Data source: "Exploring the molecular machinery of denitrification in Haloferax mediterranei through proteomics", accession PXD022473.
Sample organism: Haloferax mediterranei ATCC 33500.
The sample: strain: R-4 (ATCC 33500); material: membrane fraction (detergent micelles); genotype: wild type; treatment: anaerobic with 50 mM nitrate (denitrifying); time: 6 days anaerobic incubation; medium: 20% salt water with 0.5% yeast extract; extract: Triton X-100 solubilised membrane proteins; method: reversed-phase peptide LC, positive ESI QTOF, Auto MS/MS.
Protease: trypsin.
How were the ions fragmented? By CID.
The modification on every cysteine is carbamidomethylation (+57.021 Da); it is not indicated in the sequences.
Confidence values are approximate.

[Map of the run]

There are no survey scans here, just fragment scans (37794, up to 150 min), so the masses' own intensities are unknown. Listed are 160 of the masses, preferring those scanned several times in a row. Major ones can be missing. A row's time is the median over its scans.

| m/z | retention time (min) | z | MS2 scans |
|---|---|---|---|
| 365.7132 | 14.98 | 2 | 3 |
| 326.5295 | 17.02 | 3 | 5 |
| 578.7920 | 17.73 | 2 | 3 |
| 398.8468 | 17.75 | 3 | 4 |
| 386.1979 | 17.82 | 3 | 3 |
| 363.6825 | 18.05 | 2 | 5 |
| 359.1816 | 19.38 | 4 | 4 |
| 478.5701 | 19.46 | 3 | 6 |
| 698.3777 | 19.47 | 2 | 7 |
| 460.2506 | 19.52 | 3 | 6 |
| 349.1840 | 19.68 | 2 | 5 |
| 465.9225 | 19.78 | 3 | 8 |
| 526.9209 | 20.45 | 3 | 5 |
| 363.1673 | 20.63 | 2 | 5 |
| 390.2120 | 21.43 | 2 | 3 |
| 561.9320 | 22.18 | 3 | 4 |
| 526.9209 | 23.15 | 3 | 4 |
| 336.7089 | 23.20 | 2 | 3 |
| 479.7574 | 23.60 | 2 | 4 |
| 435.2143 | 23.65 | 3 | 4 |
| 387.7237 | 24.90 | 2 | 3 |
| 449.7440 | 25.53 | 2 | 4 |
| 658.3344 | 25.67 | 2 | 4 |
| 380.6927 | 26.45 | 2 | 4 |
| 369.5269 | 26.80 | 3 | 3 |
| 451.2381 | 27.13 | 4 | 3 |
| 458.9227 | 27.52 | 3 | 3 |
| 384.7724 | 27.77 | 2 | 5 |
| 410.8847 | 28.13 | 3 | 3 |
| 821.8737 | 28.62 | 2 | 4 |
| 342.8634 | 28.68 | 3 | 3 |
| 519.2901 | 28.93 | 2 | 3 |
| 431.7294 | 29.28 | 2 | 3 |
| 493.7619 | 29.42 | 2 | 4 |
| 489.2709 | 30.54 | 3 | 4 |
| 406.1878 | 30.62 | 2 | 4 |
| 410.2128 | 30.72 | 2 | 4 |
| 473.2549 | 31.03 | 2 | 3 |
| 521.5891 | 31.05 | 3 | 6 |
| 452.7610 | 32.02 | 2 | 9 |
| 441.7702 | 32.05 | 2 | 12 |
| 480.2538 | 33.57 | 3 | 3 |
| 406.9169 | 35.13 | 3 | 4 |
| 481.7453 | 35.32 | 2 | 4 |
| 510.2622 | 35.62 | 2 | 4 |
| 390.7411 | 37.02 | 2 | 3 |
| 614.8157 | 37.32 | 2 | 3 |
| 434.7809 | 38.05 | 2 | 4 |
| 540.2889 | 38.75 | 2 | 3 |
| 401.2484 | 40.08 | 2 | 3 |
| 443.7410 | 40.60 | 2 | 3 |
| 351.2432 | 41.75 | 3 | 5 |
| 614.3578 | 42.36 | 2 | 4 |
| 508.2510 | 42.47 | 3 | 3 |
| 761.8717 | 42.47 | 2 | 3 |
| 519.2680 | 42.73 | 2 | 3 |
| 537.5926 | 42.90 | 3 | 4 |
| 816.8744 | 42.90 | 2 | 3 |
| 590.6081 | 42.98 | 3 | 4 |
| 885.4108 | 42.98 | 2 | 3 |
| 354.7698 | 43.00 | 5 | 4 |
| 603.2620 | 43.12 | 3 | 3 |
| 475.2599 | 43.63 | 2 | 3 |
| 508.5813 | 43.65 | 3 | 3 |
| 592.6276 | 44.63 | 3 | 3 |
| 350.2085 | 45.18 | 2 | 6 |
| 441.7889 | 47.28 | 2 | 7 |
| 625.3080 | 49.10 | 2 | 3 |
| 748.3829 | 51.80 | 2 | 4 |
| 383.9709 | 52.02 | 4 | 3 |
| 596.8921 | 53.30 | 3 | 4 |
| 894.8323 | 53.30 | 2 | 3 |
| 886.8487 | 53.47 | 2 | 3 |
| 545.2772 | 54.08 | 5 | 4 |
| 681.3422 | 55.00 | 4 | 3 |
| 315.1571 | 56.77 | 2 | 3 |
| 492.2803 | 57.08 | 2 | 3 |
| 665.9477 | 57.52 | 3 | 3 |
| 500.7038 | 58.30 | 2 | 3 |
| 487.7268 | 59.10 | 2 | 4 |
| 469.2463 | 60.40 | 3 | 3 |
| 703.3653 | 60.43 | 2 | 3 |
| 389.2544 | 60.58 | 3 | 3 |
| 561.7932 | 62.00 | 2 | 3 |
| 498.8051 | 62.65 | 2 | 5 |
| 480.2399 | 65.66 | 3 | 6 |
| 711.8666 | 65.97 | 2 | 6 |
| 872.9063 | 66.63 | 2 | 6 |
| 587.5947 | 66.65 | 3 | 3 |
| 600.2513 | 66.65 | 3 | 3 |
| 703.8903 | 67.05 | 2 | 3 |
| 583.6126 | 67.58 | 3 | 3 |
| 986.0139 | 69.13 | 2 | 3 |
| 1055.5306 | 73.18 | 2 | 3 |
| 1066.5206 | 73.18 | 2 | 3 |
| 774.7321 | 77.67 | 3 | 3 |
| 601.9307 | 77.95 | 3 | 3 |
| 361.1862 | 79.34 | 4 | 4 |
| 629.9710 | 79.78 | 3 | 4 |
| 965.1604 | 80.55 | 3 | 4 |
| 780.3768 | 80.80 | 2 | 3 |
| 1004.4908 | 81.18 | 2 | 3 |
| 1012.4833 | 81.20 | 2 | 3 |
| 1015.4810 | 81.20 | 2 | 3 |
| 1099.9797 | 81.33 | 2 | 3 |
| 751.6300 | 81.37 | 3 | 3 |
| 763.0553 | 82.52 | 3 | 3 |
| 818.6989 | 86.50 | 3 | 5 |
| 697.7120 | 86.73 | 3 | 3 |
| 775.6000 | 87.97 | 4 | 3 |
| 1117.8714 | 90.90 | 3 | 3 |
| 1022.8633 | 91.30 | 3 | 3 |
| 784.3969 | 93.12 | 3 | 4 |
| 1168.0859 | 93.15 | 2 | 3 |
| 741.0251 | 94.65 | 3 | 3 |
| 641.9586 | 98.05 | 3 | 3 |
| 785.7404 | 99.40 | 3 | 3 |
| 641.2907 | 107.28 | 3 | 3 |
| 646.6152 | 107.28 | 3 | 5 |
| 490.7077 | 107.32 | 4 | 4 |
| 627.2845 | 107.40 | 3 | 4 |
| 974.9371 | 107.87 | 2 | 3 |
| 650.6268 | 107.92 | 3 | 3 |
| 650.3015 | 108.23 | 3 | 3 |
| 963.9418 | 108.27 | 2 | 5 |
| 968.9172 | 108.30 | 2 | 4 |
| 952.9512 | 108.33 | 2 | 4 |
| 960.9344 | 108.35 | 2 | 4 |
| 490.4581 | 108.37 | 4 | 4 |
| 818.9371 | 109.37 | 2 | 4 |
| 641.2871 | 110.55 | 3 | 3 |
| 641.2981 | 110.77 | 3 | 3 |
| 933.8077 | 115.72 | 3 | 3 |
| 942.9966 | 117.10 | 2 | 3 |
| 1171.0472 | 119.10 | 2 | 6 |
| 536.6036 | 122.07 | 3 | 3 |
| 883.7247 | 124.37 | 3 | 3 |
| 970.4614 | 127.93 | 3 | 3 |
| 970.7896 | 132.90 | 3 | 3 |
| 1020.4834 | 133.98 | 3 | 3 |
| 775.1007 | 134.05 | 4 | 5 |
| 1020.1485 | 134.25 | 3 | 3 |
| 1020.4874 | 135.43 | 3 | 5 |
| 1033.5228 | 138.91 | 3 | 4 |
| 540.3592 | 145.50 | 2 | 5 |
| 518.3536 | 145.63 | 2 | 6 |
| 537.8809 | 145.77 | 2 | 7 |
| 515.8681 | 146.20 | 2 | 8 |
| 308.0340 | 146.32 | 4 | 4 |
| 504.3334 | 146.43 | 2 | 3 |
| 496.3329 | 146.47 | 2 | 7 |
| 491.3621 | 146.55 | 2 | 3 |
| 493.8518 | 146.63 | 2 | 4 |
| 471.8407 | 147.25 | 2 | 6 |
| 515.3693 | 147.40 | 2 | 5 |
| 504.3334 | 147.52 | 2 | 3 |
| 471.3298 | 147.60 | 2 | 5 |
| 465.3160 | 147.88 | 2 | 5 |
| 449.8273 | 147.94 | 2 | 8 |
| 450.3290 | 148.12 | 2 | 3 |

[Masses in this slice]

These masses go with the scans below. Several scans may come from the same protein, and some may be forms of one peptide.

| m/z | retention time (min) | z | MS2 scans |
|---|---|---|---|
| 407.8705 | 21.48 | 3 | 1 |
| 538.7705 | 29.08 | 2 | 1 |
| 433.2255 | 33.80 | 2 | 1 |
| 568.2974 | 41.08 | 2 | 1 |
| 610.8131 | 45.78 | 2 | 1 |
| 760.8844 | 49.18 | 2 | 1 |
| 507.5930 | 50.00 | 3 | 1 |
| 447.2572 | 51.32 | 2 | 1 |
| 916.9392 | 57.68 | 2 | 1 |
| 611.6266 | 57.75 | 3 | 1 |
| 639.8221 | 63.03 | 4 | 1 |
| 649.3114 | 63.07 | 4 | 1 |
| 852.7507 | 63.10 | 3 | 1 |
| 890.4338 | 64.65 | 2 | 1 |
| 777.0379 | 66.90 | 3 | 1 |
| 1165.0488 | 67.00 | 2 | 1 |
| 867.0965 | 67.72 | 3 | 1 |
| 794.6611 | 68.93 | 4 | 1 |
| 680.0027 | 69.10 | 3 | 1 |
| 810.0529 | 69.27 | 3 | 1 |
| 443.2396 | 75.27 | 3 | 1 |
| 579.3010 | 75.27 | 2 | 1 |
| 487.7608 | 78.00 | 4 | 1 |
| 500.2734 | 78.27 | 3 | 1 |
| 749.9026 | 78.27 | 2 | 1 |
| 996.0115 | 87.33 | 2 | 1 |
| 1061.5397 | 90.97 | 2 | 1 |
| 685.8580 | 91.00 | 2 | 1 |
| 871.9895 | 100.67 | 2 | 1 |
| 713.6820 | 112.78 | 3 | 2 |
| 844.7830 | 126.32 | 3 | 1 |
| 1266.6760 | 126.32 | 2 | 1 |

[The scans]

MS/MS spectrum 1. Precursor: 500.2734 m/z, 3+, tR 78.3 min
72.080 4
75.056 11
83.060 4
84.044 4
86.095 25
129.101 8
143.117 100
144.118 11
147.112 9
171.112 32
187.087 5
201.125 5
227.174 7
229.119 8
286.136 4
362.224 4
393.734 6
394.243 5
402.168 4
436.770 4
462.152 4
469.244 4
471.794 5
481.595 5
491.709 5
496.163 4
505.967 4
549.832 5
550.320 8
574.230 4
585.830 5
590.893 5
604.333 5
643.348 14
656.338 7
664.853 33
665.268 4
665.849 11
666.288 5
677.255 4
Ions assigned:
y1 +K: 147.112
y6(2+): 393.734
y9(2+) +LAQ: 549.832
y11(2+) +DD: 664.853
b2 +GI: 171.112
b3 +D: 286.136
y1-18: 129.101
y11-17(2+): 656.338
a2: 143.117
internal ID-28: 201.125
internal ID: 229.119
imm Q-17: 84.044
imm L/I: 86.095
Proposed peptide: GIDDLAQHFLAK(+43.01)K - 35%

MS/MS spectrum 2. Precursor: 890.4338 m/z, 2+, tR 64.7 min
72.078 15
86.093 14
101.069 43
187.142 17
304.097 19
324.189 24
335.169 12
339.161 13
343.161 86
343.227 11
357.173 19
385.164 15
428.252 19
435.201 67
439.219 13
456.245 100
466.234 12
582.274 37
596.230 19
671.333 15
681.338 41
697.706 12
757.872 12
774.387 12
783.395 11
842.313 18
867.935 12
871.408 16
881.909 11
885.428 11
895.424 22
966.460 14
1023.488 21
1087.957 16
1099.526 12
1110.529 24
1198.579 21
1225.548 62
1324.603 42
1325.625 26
Ions assigned:
y3 +CQK: 435.201
y4 +F: 582.274
y5 +V: 681.338
y7 +DV: 895.424
y8 +A: 966.460
y9 +G: 1023.488
y10 +S: 1110.529
y11 +D: 1225.548
y12 +V: 1324.603
y14(2+) +QI: 783.395
b3 +VDQ: 343.161
b4 +I: 456.245
b9: 885.428
b11 +DV: 1099.526
b12 +V: 1198.579
y14-18(2+): 774.387
b4-17: 439.219
a4: 428.252
precursor-17(2+): 881.909
internal DQI: 357.173
imm V: 72.078
imm Q: 101.069
Proposed peptide: VDQIVDSGADVVFCQK - 99%

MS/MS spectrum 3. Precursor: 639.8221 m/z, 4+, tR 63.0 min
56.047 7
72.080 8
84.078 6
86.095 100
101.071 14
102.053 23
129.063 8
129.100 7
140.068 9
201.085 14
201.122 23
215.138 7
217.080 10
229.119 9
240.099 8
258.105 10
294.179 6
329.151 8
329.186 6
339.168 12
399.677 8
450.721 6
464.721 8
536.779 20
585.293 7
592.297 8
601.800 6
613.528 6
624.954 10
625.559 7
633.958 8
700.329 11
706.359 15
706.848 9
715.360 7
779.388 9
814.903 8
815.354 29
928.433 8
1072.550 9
Ions assigned:
y9: 1072.550
y9(2+): 536.779
y13(2+): 779.388
y14(2+) +A: 814.903
b5: 585.293
b6 +D: 700.329
b7 +D: 815.354
b8 +I: 928.433
b8(2+): 464.721
y1-18: 129.100
y10-18(2+): 592.297
y12-17(2+): 706.359
internal AE: 201.085
internal EV-28: 201.122
internal EV: 229.119
internal EQ-18: 240.099
internal EQ: 258.105
imm V: 72.080
imm L/I: 86.095
imm Q: 101.071
imm E: 102.053
Proposed peptide: AREEVDDIAEQVEPDDEDLLKK - 90%

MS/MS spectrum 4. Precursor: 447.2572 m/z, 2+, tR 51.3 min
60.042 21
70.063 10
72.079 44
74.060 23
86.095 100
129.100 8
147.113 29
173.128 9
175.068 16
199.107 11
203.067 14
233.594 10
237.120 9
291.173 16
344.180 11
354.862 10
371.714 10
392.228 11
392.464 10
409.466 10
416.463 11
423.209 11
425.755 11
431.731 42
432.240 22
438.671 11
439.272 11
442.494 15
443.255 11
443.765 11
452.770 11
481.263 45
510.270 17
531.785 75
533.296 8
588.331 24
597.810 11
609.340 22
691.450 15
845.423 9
Ions assigned: -
Proposed peptide: unknown

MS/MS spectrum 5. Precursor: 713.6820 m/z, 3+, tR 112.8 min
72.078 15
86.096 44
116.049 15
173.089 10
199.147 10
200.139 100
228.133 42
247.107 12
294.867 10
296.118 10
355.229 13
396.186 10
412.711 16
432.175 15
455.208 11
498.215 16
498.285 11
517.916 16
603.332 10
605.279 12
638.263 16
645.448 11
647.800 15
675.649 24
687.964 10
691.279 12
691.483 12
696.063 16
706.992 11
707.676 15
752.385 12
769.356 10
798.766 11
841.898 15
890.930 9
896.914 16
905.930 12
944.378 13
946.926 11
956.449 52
Ions assigned: -
Proposed peptide: no reliable match

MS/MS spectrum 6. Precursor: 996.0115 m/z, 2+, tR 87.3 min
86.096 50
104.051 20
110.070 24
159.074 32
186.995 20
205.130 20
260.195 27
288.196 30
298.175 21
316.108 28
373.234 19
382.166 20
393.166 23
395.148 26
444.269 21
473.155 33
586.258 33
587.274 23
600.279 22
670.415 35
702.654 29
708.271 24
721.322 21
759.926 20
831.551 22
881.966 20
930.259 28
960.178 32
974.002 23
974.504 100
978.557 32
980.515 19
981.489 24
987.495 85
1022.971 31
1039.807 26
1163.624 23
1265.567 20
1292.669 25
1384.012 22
Ions assigned:
y2 +IR: 288.196
y6: 670.415
y10: 1163.624
y11 +E: 1292.669
y13(2+) +LL: 759.926
y15(2+) +ED: 881.966
b4: 473.155
precursor-17(2+): 987.495
internal AED: 316.108
imm L/I: 86.096
imm H: 110.070
Proposed peptide: (+43.01)-NAEDLLEQDIHPTAIIR - 30%

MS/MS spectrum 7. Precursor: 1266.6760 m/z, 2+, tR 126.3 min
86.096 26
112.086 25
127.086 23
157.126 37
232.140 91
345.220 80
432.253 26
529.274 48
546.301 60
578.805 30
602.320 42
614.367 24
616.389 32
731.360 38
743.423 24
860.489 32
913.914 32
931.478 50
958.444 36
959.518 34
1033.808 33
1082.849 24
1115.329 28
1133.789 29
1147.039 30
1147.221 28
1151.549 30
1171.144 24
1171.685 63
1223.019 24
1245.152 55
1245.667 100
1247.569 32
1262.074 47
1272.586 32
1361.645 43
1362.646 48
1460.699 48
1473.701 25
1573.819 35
Ions assigned:
y2 +GR: 232.140
y3 +L: 345.220
y6 +DAA: 602.320
y7 +E: 731.360
y9 +SI: 931.478
y13: 1361.645
y14 +V: 1460.699
y15 +I: 1573.819
b3 +FLK(+43.01): 432.253
b4 +N: 546.301
b9: 959.518
b11 +IV: 1171.685
b4-17: 529.274
b6-17: 743.423
imm L/I: 86.096
imm R-17: 112.086
y13 iso1: 1362.646
Proposed peptide: FLK(+43.01)NITGAAIVSDLDSIEDAALGR - 40%

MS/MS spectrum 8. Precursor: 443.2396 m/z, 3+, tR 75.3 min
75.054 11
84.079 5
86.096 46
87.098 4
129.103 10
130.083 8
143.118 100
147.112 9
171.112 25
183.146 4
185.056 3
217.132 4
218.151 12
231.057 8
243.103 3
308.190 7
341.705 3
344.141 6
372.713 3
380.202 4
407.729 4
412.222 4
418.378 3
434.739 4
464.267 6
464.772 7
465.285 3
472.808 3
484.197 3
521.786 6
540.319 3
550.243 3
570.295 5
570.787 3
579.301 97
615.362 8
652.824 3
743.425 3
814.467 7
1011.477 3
Ions assigned:
y1 +K: 147.112
y2 +A: 218.151
y5 +HFL: 615.362
y5(2+): 308.190
y6 +Q: 743.425
y7 +A: 814.467
y7(2+): 407.729
y8(2+) +L: 464.267
y9(2+) +D: 521.786
y10(2+) +D: 579.301
b2 +GI: 171.112
y1-18: 129.103
y10-18(2+): 570.295
y10-17(2+): 570.787
a2: 143.118
imm L/I: 86.096
imm L/I iso1: 87.098
y8(2+) iso1: 464.772
Proposed peptide: GIDDLAQHFLAK - 99%

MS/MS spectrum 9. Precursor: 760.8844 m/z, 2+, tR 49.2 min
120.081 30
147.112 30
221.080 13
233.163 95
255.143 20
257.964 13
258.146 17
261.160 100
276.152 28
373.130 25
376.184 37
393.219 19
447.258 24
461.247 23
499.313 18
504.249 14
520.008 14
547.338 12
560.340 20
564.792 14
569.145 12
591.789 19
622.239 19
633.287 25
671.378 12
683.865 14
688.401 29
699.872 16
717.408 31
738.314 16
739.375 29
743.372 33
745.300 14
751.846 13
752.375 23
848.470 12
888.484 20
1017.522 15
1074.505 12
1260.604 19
Ions assigned:
y1 +K: 147.112
y2 +E: 276.152
y3 +K(+43.01): 447.258
y4 +L: 560.340
y5 +Q: 688.401
y7 +EA: 888.484
y8 +E: 1017.522
y10 +DQ: 1260.604
b2 +FL: 261.160
b3 +D: 376.184
b4 +Q: 504.249
b5 +E: 633.287
b9: 1074.505
y2-18: 258.146
y5-17: 671.378
b6-17: 745.300
a2: 233.163
precursor-17(2+): 752.375
imm F: 120.081
Proposed peptide: FLDQEEAQLK(+43.01)EK - 90%

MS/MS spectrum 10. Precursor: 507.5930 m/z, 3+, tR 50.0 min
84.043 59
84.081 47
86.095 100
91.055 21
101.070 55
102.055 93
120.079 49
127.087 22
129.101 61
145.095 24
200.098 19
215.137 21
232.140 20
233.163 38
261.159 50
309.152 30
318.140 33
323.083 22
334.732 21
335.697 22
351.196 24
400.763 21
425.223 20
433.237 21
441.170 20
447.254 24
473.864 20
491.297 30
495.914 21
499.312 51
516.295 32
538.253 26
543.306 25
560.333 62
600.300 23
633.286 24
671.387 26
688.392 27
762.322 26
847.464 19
Same neutral mass as scan 9, at another charge. Shared peaks include that scan's b2, b5, y3, y4 and y5.
Ions assigned:
y3 +K(+43.01)EK: 447.254
y4 +L: 560.333
y5 +Q: 688.392
b2 +FL: 261.159
b5 +DQE: 633.286
b6 +E: 762.322
y1-18: 129.101
y4-17: 543.306
y5-18(2+): 335.697
a2: 233.163
imm E-18: 84.043
imm K-17: 84.081
imm L/I: 86.095
imm Q: 101.070
imm E: 102.055
imm F: 120.079
Proposed peptide: FLDQEEAQLK(+43.01)EK - 80%; alternatively FLDQEEAQLKEK(+43.01) - 10%
Positional isomers that this scan does not fully resolve.

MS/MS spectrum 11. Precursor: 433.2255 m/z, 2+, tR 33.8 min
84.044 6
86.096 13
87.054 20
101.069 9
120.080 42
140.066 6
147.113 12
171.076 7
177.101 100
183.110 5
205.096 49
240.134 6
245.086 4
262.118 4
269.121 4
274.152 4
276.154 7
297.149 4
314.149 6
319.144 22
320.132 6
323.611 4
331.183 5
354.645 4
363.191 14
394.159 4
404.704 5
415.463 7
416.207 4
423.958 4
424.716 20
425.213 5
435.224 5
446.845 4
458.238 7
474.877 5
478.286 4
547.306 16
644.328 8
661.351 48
Ions assigned:
y1 +K: 147.113
y2 +E: 276.154
y3 +S: 363.191
y5 +LA: 547.306
y6 +N: 661.351
y6(2+): 331.183
b2 +GF: 205.096
b3 +N: 319.144
y4-18: 416.207
y6-17: 644.328
a2: 177.101
precursor-17(2+): 424.716
internal FN: 262.118
imm E-18: 84.044
imm L/I: 86.096
imm N: 87.054
imm F: 120.080
Proposed peptide: GFNLASEK - 98%

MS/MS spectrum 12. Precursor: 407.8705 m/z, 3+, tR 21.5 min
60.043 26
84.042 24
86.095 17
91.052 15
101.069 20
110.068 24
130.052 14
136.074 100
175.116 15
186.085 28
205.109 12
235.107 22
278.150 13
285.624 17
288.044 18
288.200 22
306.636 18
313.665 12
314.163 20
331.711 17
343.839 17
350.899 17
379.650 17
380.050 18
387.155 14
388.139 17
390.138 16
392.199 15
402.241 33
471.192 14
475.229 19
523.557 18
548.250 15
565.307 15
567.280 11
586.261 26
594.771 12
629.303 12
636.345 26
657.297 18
Ions assigned:
y1 +R: 175.116
y2 +I: 288.200
y3 +N: 402.241
y4 +Y: 565.307
y5 +A: 636.345
b3 +DRD: 387.155
b5 +AQ: 586.261
b6 +A: 657.297
imm Q-17: 84.042
imm L/I: 86.095
imm Q: 101.069
imm Y: 136.074
Proposed peptide: DRDAQAYNIR - 99%

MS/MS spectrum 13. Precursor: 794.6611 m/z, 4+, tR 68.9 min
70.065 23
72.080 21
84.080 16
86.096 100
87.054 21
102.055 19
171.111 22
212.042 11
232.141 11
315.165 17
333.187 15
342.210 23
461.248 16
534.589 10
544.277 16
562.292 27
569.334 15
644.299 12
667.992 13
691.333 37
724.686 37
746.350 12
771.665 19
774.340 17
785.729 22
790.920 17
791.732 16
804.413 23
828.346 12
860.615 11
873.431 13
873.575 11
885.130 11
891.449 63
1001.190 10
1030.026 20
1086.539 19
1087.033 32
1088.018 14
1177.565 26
Ions assigned:
y2 +GR: 232.141
y3 +T: 333.187
y4 +Q: 461.248
y5 +T: 562.292
y6 +E: 691.333
y7 +L: 804.413
y8 +S: 891.449
b2 +AV: 171.111
b3 +K(+43.01): 342.210
b5 +QV: 569.334
b20(2+): 1086.539
b20(3+): 724.686
y5-18: 544.277
y8-18: 873.431
b22-18(2+): 1177.565
internal NIS: 315.165
imm V: 72.080
imm L/I: 86.096
imm N: 87.054
imm E: 102.055
b20(2+) iso1: 1087.033
Proposed peptide: AVK(+43.01)QVTVEAHDGSHVVDLENISLETQTGR - 35%

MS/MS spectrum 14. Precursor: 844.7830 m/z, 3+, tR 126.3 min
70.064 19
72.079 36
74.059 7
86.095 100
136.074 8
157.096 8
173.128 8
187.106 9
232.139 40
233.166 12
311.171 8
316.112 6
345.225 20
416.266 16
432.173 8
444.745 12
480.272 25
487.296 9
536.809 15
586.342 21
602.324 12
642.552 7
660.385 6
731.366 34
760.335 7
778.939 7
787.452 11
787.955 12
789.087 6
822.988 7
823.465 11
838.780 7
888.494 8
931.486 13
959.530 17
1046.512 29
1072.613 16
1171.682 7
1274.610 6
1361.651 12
Ions assigned:
y2 +GR: 232.139
y3 +L: 345.225
y4 +A: 416.266
y5 +A: 487.296
y6 +D: 602.324
y7 +E: 731.366
y9 +SI: 931.486
y10 +D: 1046.512
y12 +DL: 1274.610
y13 +S: 1361.651
b8: 888.494
b8(2+): 444.745
b9 +A: 959.530
b9(2+): 480.272
b10 +I: 1072.613
b10(2+): 536.809
b11 +V: 1171.682
b11(2+): 586.342
precursor-18(3+): 838.780
internal VS: 187.106
internal EDA: 316.112
imm V: 72.079
imm T: 74.059
imm L/I: 86.095
Proposed peptide: (+43.01)-FLKNITGAAIVSDLDSIEDAALGR - 40%; alternatively FLK(+43.01)NITGAAIVSDLDSIEDAALGR - 10%
Positional isomers that this scan does not fully resolve.

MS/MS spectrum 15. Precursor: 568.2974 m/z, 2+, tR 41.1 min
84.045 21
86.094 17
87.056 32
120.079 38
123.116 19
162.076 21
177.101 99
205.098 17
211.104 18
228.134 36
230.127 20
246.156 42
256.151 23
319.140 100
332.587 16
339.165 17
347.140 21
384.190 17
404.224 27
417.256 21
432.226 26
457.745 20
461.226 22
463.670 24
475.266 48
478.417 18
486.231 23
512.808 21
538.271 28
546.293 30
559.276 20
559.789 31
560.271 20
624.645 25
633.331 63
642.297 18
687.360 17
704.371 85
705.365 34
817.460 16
Compared with scan 11, this peptide measures about 270.14 Da heavier. The peaks in common include that scan's b2 and b3. Shifted by that mass: that scan's y1 to 417.256 (y3 here), y2 to 546.293 (y4 here), y3 to 633.331 (y5 here), y5 to 817.460 (y7 here).
Ions assigned:
y2 +AR: 246.156
y3 +K(+43.01): 417.256
y4 +E: 546.293
y5 +S: 633.331
y6 +A: 704.371
y7 +L: 817.460
b2 +GF: 205.098
b3 +N: 319.140
b4 +L: 432.226
y8-17(2+): 457.745
b5-17: 486.231
a2: 177.101
precursor-17(2+): 559.789
internal NL: 228.134
imm E-18: 84.045
imm L/I: 86.094
imm N: 87.056
imm F: 120.079
Proposed peptide: GFNLASEK(+43.01)AR - 90%

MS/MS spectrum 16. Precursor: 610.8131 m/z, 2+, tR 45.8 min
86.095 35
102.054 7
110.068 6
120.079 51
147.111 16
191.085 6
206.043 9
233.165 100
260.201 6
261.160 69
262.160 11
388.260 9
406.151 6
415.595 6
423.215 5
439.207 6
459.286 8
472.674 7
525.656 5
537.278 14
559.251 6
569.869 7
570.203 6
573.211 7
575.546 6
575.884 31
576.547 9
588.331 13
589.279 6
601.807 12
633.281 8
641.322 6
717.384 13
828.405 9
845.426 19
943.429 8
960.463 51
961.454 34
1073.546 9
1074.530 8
Compared with scan 9, this peptide measures about 300.14 Da lighter. Shared peaks include that scan's b2, b5 and y1. Shifted by that mass: that scan's y4 to 260.201 (y2 here), y5 to 388.260 (y3 here), y7 to 588.331 (y5 here), y8 to 717.384 (y6 here), y10 to 960.463 (y8 here).
Ions assigned:
y1 +K: 147.111
y2 +L: 260.201
y3 +Q: 388.260
y4 +A: 459.286
y5 +E: 588.331
y6 +E: 717.384
y7 +Q: 845.426
y7(2+): 423.215
y8 +D: 960.463
y9 +L: 1073.546
y9(2+): 537.278
b2 +FL: 261.160
b5 +DQE: 633.281
b9: 1074.530
y7-17: 828.405
b8-18: 943.429
a2: 233.165
precursor-18(2+): 601.807
imm L/I: 86.095
imm E: 102.054
imm F: 120.079
Proposed peptide: FLDQEEAQLK - 99%

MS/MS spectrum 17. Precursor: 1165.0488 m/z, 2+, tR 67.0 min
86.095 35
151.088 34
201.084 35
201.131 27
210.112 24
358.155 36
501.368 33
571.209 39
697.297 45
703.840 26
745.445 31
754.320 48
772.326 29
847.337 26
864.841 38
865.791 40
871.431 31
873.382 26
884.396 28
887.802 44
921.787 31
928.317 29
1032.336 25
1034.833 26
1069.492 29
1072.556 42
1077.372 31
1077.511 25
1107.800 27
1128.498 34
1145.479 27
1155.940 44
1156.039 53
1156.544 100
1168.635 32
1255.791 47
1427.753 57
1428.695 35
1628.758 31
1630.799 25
Ions assigned:
y4: 501.368
y6 +ED: 745.445
y9 +PDD: 1072.556
y12 +QVE: 1428.695
y14 +AE: 1628.758
y15(2+) +I: 871.431
b3 +EEV: 358.155
b7: 772.326
b10 +EQV: 1128.498
b7-18: 754.320
precursor-18(2+): 1156.039
precursor-17(2+): 1156.544
imm L/I: 86.095
Proposed peptide: EEVDDIAEQVEPDDEDLLKK - 90%

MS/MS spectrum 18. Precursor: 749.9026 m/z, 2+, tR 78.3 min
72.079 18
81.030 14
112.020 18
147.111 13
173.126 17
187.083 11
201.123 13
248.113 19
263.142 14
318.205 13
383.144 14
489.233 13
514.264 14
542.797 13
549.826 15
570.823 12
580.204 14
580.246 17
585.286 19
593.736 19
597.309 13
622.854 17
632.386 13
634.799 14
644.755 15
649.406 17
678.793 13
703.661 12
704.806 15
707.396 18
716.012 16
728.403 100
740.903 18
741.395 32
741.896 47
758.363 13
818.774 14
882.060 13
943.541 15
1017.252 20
Ions assigned: -
Proposed peptide: unidentified

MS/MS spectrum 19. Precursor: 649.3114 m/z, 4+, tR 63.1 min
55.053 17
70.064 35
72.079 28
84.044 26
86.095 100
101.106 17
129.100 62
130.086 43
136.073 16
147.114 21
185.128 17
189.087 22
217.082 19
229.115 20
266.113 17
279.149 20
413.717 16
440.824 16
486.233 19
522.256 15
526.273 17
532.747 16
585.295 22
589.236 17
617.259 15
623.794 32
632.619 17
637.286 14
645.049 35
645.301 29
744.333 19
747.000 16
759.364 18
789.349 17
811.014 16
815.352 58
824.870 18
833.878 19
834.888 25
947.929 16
Ions assigned:
y1 +K: 147.114
y14(2+): 833.878
y16(2+) +DI: 947.929
b4: 486.233
b5 +V: 585.295
b7 +DD: 815.352
y1-18: 129.100
y1-17: 130.086
y13-18(2+): 789.349
y14-18(2+): 824.870
precursor-17(4+): 645.049
internal IA: 185.128
imm P: 70.064
imm V: 72.079
imm E-18: 84.044
imm L/I: 86.095
imm K: 101.106
precursor-17(4+) iso1: 645.301
Proposed peptide: AREEVDDIAEQVEPDDEDLLKK with a potassium ion in place of a proton (+37.956 Da); the site is not settled - 40%

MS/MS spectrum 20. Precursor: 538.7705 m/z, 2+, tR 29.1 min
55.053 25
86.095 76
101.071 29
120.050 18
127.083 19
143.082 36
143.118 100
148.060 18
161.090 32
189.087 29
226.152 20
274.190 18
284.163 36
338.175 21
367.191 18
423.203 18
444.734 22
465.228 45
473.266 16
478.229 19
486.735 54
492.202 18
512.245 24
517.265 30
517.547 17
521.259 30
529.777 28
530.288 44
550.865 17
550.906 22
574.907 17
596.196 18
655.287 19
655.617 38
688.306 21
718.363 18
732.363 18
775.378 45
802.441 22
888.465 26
Ions assigned:
y6: 718.363
y7 +G: 775.378
y8 +L: 888.465
y8(2+): 444.734
b2 +ST: 189.087
b3-18: 284.163
a2: 161.090
imm L/I: 86.095
Proposed peptide: STLGPKGMDK(+43.01) - 15%; alternatively STLGPK(+43.01)GMDK - 10%
Positional isomers that this scan does not fully resolve.

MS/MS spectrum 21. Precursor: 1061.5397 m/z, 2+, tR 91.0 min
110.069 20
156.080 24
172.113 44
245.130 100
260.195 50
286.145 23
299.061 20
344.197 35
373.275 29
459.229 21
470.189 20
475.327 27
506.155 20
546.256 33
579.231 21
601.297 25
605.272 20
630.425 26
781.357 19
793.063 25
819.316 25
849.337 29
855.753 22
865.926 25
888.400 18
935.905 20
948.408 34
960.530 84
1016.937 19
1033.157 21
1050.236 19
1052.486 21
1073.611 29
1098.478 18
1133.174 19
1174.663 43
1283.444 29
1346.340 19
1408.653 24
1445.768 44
Ions assigned:
y2 +LK: 260.195
y3 +I: 373.275
y9: 960.530
y10 +I: 1073.611
y11 +T: 1174.663
y14 +GDV: 1445.768
b2 +ML: 245.130
b3 +V: 344.197
b4 +D: 459.229
b5 +S: 546.256
b8 +MGD: 849.337
b9 +V: 948.408
Proposed peptide: MLVDSMGDVTITNDGVTILK - 99%

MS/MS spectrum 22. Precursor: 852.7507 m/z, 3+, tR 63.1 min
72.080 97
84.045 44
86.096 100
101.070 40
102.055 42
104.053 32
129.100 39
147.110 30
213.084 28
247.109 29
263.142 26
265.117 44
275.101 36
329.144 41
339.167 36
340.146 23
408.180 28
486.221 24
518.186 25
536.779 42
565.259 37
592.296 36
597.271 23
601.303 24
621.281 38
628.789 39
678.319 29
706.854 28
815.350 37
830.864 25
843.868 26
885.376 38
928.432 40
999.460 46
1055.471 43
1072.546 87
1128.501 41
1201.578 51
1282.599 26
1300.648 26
The same neutral mass as scan 3, in a different charge state and at about the same time. Shared peaks include that scan's b7, b8, y9 and y9(2+).
Ions assigned:
y1 +K: 147.110
y9: 1072.546
y9(2+): 536.779
y10 +E: 1201.578
y10(2+): 601.303
y11 +V: 1300.648
b4: 486.221
b7 +VDD: 815.350
b7(2+): 408.180
b8 +I: 928.432
b9 +A: 999.460
b10 +E: 1128.501
b11(2+) +Q: 628.789
b12(2+) +V: 678.319
y1-18: 129.100
y10-18(2+): 592.296
internal PD: 213.084
internal AEQ: 329.144
imm V: 72.080
imm E-18: 84.045
imm L/I: 86.096
imm Q: 101.070
imm E: 102.055
Proposed peptide: AREEVDDIAEQVEPDDEDLLKK - 90%

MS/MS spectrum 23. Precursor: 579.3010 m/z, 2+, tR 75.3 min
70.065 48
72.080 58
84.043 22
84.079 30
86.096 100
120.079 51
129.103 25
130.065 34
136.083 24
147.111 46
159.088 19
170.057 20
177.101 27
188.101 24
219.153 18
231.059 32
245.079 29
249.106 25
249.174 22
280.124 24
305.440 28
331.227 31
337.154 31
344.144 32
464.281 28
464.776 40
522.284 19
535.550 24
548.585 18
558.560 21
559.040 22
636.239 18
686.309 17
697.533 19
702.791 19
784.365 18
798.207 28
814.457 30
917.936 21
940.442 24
Ions assigned:
y1 +K: 147.111
y3 +LA: 331.227
y7: 814.457
y8(2+) +L: 464.281
b2 +DD: 231.059
b3 +L: 344.144
b8: 940.442
imm Q-17: 84.043
imm K-17: 84.079
imm L/I: 86.096
imm F: 120.079
Proposed peptide: DDLAQHFLAK - 30%

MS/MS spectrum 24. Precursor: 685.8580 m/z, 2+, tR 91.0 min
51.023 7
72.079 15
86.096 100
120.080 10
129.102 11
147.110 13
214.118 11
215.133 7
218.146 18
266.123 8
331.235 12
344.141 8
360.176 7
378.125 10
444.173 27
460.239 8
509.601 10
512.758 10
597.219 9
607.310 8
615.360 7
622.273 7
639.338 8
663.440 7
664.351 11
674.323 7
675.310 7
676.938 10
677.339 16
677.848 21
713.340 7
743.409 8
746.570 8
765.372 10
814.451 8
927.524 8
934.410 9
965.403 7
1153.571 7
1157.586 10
Relative to scan 8, the neutral mass is about 43.00 Da heavier. Recurring here: that scan's y1, y2, y5, y6 and y7. Shifted by that mass: that scan's b2 to 214.118.
Ions assigned:
y1 +K: 147.110
y2 +A: 218.146
y3 +L: 331.235
y5 +HF: 615.360
y6 +Q: 743.409
y7 +A: 814.451
y8 +L: 927.524
y10 +DD: 1157.586
b2 +(+43.01)-GI: 214.118
b4 +DD: 444.173
b10: 1153.571
y1-18: 129.102
precursor-17(2+): 677.339
internal QH: 266.123
internal IDD: 344.141
imm L/I: 86.096
imm F: 120.080
Proposed peptide: (+43.01)-GIDDLAQHFLAK - 85%

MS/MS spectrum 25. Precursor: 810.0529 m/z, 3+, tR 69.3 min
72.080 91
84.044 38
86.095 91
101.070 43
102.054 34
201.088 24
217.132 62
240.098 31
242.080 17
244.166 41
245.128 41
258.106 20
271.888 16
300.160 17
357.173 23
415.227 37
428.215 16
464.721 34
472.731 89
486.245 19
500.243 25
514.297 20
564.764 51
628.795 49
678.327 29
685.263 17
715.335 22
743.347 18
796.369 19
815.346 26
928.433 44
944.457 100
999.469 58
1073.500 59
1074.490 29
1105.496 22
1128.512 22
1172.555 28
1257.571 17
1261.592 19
Relative to scan 22, the neutral mass is about 128.09 Da lighter. Shared peaks include scan 22's b7, b8, b9, b10, b11(2+) and b12(2+). Moved by the same mass, divided by the ion's charge: scan 22's y9 to 944.457 (y8 here), y9(2+) to 472.731 (y8(2+) here), y10 to 1073.500 (y9 here), y11 to 1172.555 (y10 here).
Ions assigned:
y8: 944.457
y8(2+): 472.731
y9 +E: 1073.500
y10 +V: 1172.555
y12(2+) +EQ: 715.335
b7: 815.346
b8 +I: 928.433
b8(2+): 464.721
b9 +A: 999.469
b9(2+): 500.243
b10 +E: 1128.512
b10(2+): 564.764
b11(2+) +Q: 628.795
b12(2+) +V: 678.327
internal AE: 201.088
internal EQ-18: 240.098
internal EQ: 258.106
internal EQV: 357.173
internal AEQV: 428.215
internal PDDEDL: 685.263
imm V: 72.080
imm E-18: 84.044
imm L/I: 86.095
imm Q: 101.070
imm E: 102.054
Proposed peptide: AREEVDDIAEQVEPDDEDLLK - 90%

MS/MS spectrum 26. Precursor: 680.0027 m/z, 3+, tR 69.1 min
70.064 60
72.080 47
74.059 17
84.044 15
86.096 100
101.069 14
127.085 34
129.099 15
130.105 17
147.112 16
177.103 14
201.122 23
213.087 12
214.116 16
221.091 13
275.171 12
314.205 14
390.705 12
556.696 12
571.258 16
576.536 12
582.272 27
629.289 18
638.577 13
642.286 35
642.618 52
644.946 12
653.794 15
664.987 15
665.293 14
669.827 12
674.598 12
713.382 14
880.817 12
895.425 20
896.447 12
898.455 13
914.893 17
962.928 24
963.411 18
Ions assigned:
y1 +K: 147.112
y1(2+): 74.059
y2 +Q: 275.171
y4 +FC: 582.272
y6(2+) +VV: 390.705
y7 +D: 895.425
b6: 713.382
b12(2+): 629.289
y12-18(2+): 653.794
b13-18(2+): 669.827
imm V: 72.080
imm E-18: 84.044
imm L/I: 86.096
imm Q: 101.069
Proposed peptide: EKVDQIVDSGADVVFCQK picked at isotope +1 - 40%

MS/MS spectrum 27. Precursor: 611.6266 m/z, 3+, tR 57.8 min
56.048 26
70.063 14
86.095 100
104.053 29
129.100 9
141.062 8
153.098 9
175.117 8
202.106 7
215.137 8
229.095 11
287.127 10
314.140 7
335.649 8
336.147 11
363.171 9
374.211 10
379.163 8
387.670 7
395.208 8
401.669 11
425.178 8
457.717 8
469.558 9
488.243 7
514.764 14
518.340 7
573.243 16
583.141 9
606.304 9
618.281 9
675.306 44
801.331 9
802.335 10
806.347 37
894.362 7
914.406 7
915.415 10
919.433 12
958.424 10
Ions assigned:
y1 +R: 175.117
y3 +AQ: 374.211
y5 +ED: 618.281
y6 +G: 675.306
y7 +M: 806.347
y8 +I: 919.433
b5: 573.243
b7 +PM: 801.331
b8 +I: 914.406
imm P: 70.063
imm L/I: 86.095
imm M: 104.053
Proposed peptide: MQQGQPMIIMGEDAQR - 90%

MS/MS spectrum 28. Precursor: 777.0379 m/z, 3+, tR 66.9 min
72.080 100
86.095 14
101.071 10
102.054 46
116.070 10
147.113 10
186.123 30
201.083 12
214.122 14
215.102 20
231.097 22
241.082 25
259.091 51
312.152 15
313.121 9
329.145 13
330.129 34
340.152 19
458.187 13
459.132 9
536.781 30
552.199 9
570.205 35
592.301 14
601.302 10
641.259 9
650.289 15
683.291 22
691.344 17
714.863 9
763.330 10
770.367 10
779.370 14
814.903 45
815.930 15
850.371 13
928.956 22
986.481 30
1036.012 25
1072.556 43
Against scan 22, this peptide measures about 227.14 Da lighter. Shared peaks include scan 22's y1, y9, y9(2+) and y10(2+).
Ions assigned:
y1 +K: 147.113
y9: 1072.556
y9(2+): 536.781
y10(2+) +E: 601.302
y12(2+) +QV: 714.863
y14(2+) +AE: 814.903
y16(2+) +DI: 928.956
y17(2+) +D: 986.481
y18(2+) +V: 1036.012
b2 +EE: 259.091
y10-18(2+): 592.301
y13-18(2+): 770.367
b2-18: 241.082
b3-18: 340.152
b5-18: 570.205
b6-18: 683.291
a1: 102.054
a2: 231.097
internal VD: 215.102
internal AEQ: 329.145
internal VDD: 330.129
imm V: 72.080
imm L/I: 86.095
imm Q: 101.071
Proposed peptide: EEVDDIAEQVEPDDEDLLKK - 90%

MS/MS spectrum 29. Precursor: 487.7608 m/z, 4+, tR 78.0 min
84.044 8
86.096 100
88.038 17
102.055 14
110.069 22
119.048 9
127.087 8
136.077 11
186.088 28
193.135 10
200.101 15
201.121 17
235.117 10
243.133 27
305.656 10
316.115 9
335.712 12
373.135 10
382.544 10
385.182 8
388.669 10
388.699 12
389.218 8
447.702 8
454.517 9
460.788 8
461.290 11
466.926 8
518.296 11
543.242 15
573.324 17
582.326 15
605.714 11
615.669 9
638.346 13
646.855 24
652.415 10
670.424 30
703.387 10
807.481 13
Ions assigned:
y6: 670.424
y6(2+): 335.712
y7 +H: 807.481
y8(2+) +I: 460.788
y9(2+) +D: 518.296
y10(2+) +Q: 582.326
y11(2+) +E: 646.855
y12(2+) +L: 703.387
b2 +NA: 186.088
b5 +EDL: 543.242
y6-18: 652.415
y10-18(2+): 573.324
y11-17(2+): 638.346
internal HP: 235.117
internal LE: 243.133
internal AED: 316.115
internal EQD: 373.135
imm E-18: 84.044
imm L/I: 86.096
imm D: 88.038
imm E: 102.055
imm H: 110.069
Proposed peptide: NAEDLLEQDIHPTAIIR - 99%

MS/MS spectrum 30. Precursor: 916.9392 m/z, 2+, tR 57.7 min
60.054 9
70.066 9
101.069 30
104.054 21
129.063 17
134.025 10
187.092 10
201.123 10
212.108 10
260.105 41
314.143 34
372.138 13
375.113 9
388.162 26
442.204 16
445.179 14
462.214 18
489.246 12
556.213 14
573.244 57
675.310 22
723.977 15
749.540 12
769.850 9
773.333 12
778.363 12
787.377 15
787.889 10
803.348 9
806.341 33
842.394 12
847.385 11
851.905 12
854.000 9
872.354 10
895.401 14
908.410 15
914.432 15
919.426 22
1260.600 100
The same neutral mass as scan 27, in a different charge state and at about the same time. Shared peaks include scan 27's b5, y6, y7 and y8.
Ions assigned:
y4: 489.246
y6 +GE: 675.310
y7 +M: 806.341
y8 +I: 919.426
y11 +PMI: 1260.600
y14(2+) +QGQ: 787.377
b2 +MQ: 260.105
b3 +Q: 388.162
b4 +G: 445.179
b5 +Q: 573.244
b8 +PMI: 914.432
y14-18(2+): 778.363
y15-18(2+): 842.394
b5-17: 556.213
precursor-17(2+): 908.410
internal QQG: 314.143
internal QQGQ: 442.204
imm P: 70.066
imm Q: 101.069
imm M: 104.054
Proposed peptide: MQQGQPMIIMGEDAQR - 90%

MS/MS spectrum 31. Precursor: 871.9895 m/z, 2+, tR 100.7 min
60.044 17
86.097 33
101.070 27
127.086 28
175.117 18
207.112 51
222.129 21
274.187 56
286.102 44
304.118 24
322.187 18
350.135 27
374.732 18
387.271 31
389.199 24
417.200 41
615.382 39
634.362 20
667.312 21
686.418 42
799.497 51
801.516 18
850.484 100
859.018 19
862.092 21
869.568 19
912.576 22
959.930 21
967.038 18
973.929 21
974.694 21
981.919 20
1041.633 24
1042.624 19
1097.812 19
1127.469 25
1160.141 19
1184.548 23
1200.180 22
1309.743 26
Ions assigned:
y1 +R: 175.117
y2 +V: 274.187
y3 +I: 387.271
y5 +DL: 615.382
y6 +A: 686.418
y7 +L: 799.497
y8 +L: 912.576
y9 +E: 1041.633
b3 +SSE: 304.118
b4 +L: 417.200
y11-17: 1309.743
b3-18: 286.102
a1: 60.044
imm L/I: 86.097
Proposed peptide: SSELNK(+43.01)ELLADLIVR - 90%

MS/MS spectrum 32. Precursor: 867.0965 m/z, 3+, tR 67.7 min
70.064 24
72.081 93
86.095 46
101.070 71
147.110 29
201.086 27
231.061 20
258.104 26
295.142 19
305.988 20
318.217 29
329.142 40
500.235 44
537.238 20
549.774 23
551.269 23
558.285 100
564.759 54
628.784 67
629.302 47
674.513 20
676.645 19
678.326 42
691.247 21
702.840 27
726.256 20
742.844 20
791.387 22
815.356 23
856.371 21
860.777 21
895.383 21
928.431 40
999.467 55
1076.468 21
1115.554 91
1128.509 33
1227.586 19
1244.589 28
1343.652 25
Ions assigned:
y1 +K: 147.110
y2 +K(+43.01): 318.217
y9: 1115.554
y9(2+): 558.285
y10 +E: 1244.589
y11 +V: 1343.652
b7: 815.356
b8 +I: 928.431
b9 +A: 999.467
b9(2+): 500.235
b10 +E: 1128.509
b10(2+): 564.759
b11(2+) +Q: 628.784
b12(2+) +V: 678.326
b13(2+) +E: 742.844
b14(2+) +P: 791.387
y9-17(2+): 549.774
y10-17: 1227.586
b19-17(2+): 1076.468
internal AE: 201.086
internal DD: 231.061
internal AEQ: 329.142
imm P: 70.064
imm V: 72.081
imm L/I: 86.095
imm Q: 101.070
Proposed peptide: AREEVDDIAEQVEPDDEDLLK(+43.01)K - 30%; alternatively AREEVDDIAEQVEPDDEDLLKK(+43.01) - 5%
Positional isomers that this scan does not fully resolve.

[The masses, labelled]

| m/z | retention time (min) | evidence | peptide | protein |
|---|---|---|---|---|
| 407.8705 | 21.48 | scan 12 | DRDAQAYNIR | thsB |
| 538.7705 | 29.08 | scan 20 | STLGPKGMDK(+43.01) (only a guess) | thsB, if the peptide is right |
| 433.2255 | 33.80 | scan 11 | GFNLASEK | thsB |
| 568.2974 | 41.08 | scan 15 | GFNLASEK(+43.01)AR | thsB |
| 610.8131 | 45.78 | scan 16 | FLDQEEAQLK | thsB |
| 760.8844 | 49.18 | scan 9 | FLDQEEAQLK(+43.01)EK | thsB |
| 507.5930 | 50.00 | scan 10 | FLDQEEAQLK(+43.01)EK (site uncertain) | thsB |
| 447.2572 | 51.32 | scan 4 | no label | - |
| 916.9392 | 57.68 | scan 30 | MQQGQPMIIMGEDAQR | thsB |
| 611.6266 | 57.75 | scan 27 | MQQGQPMIIMGEDAQR | thsB |
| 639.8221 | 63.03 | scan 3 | AREEVDDIAEQVEPDDEDLLKK | thsB |
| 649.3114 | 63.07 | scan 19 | AREEVDDIAEQVEPDDEDLLKK with a potassium ion in place of a proton (+37.956 Da) (unlocalised) (only a guess) | thsB, if the peptide is right |
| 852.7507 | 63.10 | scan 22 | AREEVDDIAEQVEPDDEDLLKK | thsB |
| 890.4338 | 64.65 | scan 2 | VDQIVDSGADVVFCQK | thsB |
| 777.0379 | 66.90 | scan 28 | EEVDDIAEQVEPDDEDLLKK | thsB |
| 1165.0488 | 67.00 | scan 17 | EEVDDIAEQVEPDDEDLLKK | thsB |
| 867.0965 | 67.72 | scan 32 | AREEVDDIAEQVEPDDEDLLK(+43.01)K (only a guess) | thsB, if the peptide is right |
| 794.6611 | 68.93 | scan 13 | AVK(+43.01)QVTVEAHDGSHVVDLENISLETQTGR (only a guess) | thsB, if the peptide is right |
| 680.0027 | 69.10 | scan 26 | EKVDQIVDSGADVVFCQK picked at isotope +1 (only a guess) | thsB, if the peptide is right |
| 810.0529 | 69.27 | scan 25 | AREEVDDIAEQVEPDDEDLLK | thsB |
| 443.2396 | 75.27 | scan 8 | GIDDLAQHFLAK | thsB |
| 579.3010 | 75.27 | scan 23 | DDLAQHFLAK (only a guess) | thsB, if the peptide is right |
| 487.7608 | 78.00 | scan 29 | NAEDLLEQDIHPTAIIR | thsB |
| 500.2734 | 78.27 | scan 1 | GIDDLAQHFLAK(+43.01)K (only a guess) | thsB, if the peptide is right |
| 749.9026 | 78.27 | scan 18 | no label | - |
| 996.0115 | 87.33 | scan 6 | (+43.01)-NAEDLLEQDIHPTAIIR (only a guess) | thsB, if the peptide is right |
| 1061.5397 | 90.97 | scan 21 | MLVDSMGDVTITNDGVTILK | thsB |
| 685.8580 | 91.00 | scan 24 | (+43.01)-GIDDLAQHFLAK | thsB |
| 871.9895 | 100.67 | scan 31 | SSELNK(+43.01)ELLADLIVR | thsB |
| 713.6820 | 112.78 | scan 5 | no label | - |
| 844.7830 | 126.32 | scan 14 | (+43.01)-FLKNITGAAIVSDLDSIEDAALGR (only a guess) | thsB, if the peptide is right |
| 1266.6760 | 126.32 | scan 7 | FLK(+43.01)NITGAAIVSDLDSIEDAALGR (only a guess) | thsB, if the peptide is right |

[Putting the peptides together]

- Scans 2, 3, 8, 9, 10, 11, 12, 15, 16, 17, 21, 22, 24, 25, 27, 28, 29, 30 and 31: 14 peptides of Thermosome, beta subunit (thsB, I3R1P8). These scans cover residues 5-20, 23-32, 53-72, 112-158, 168-182 and 271-310 of its 554 residues. Scans 1, 6, 7, 13, 14, 19, 20, 23, 26 and 32 may belong here too.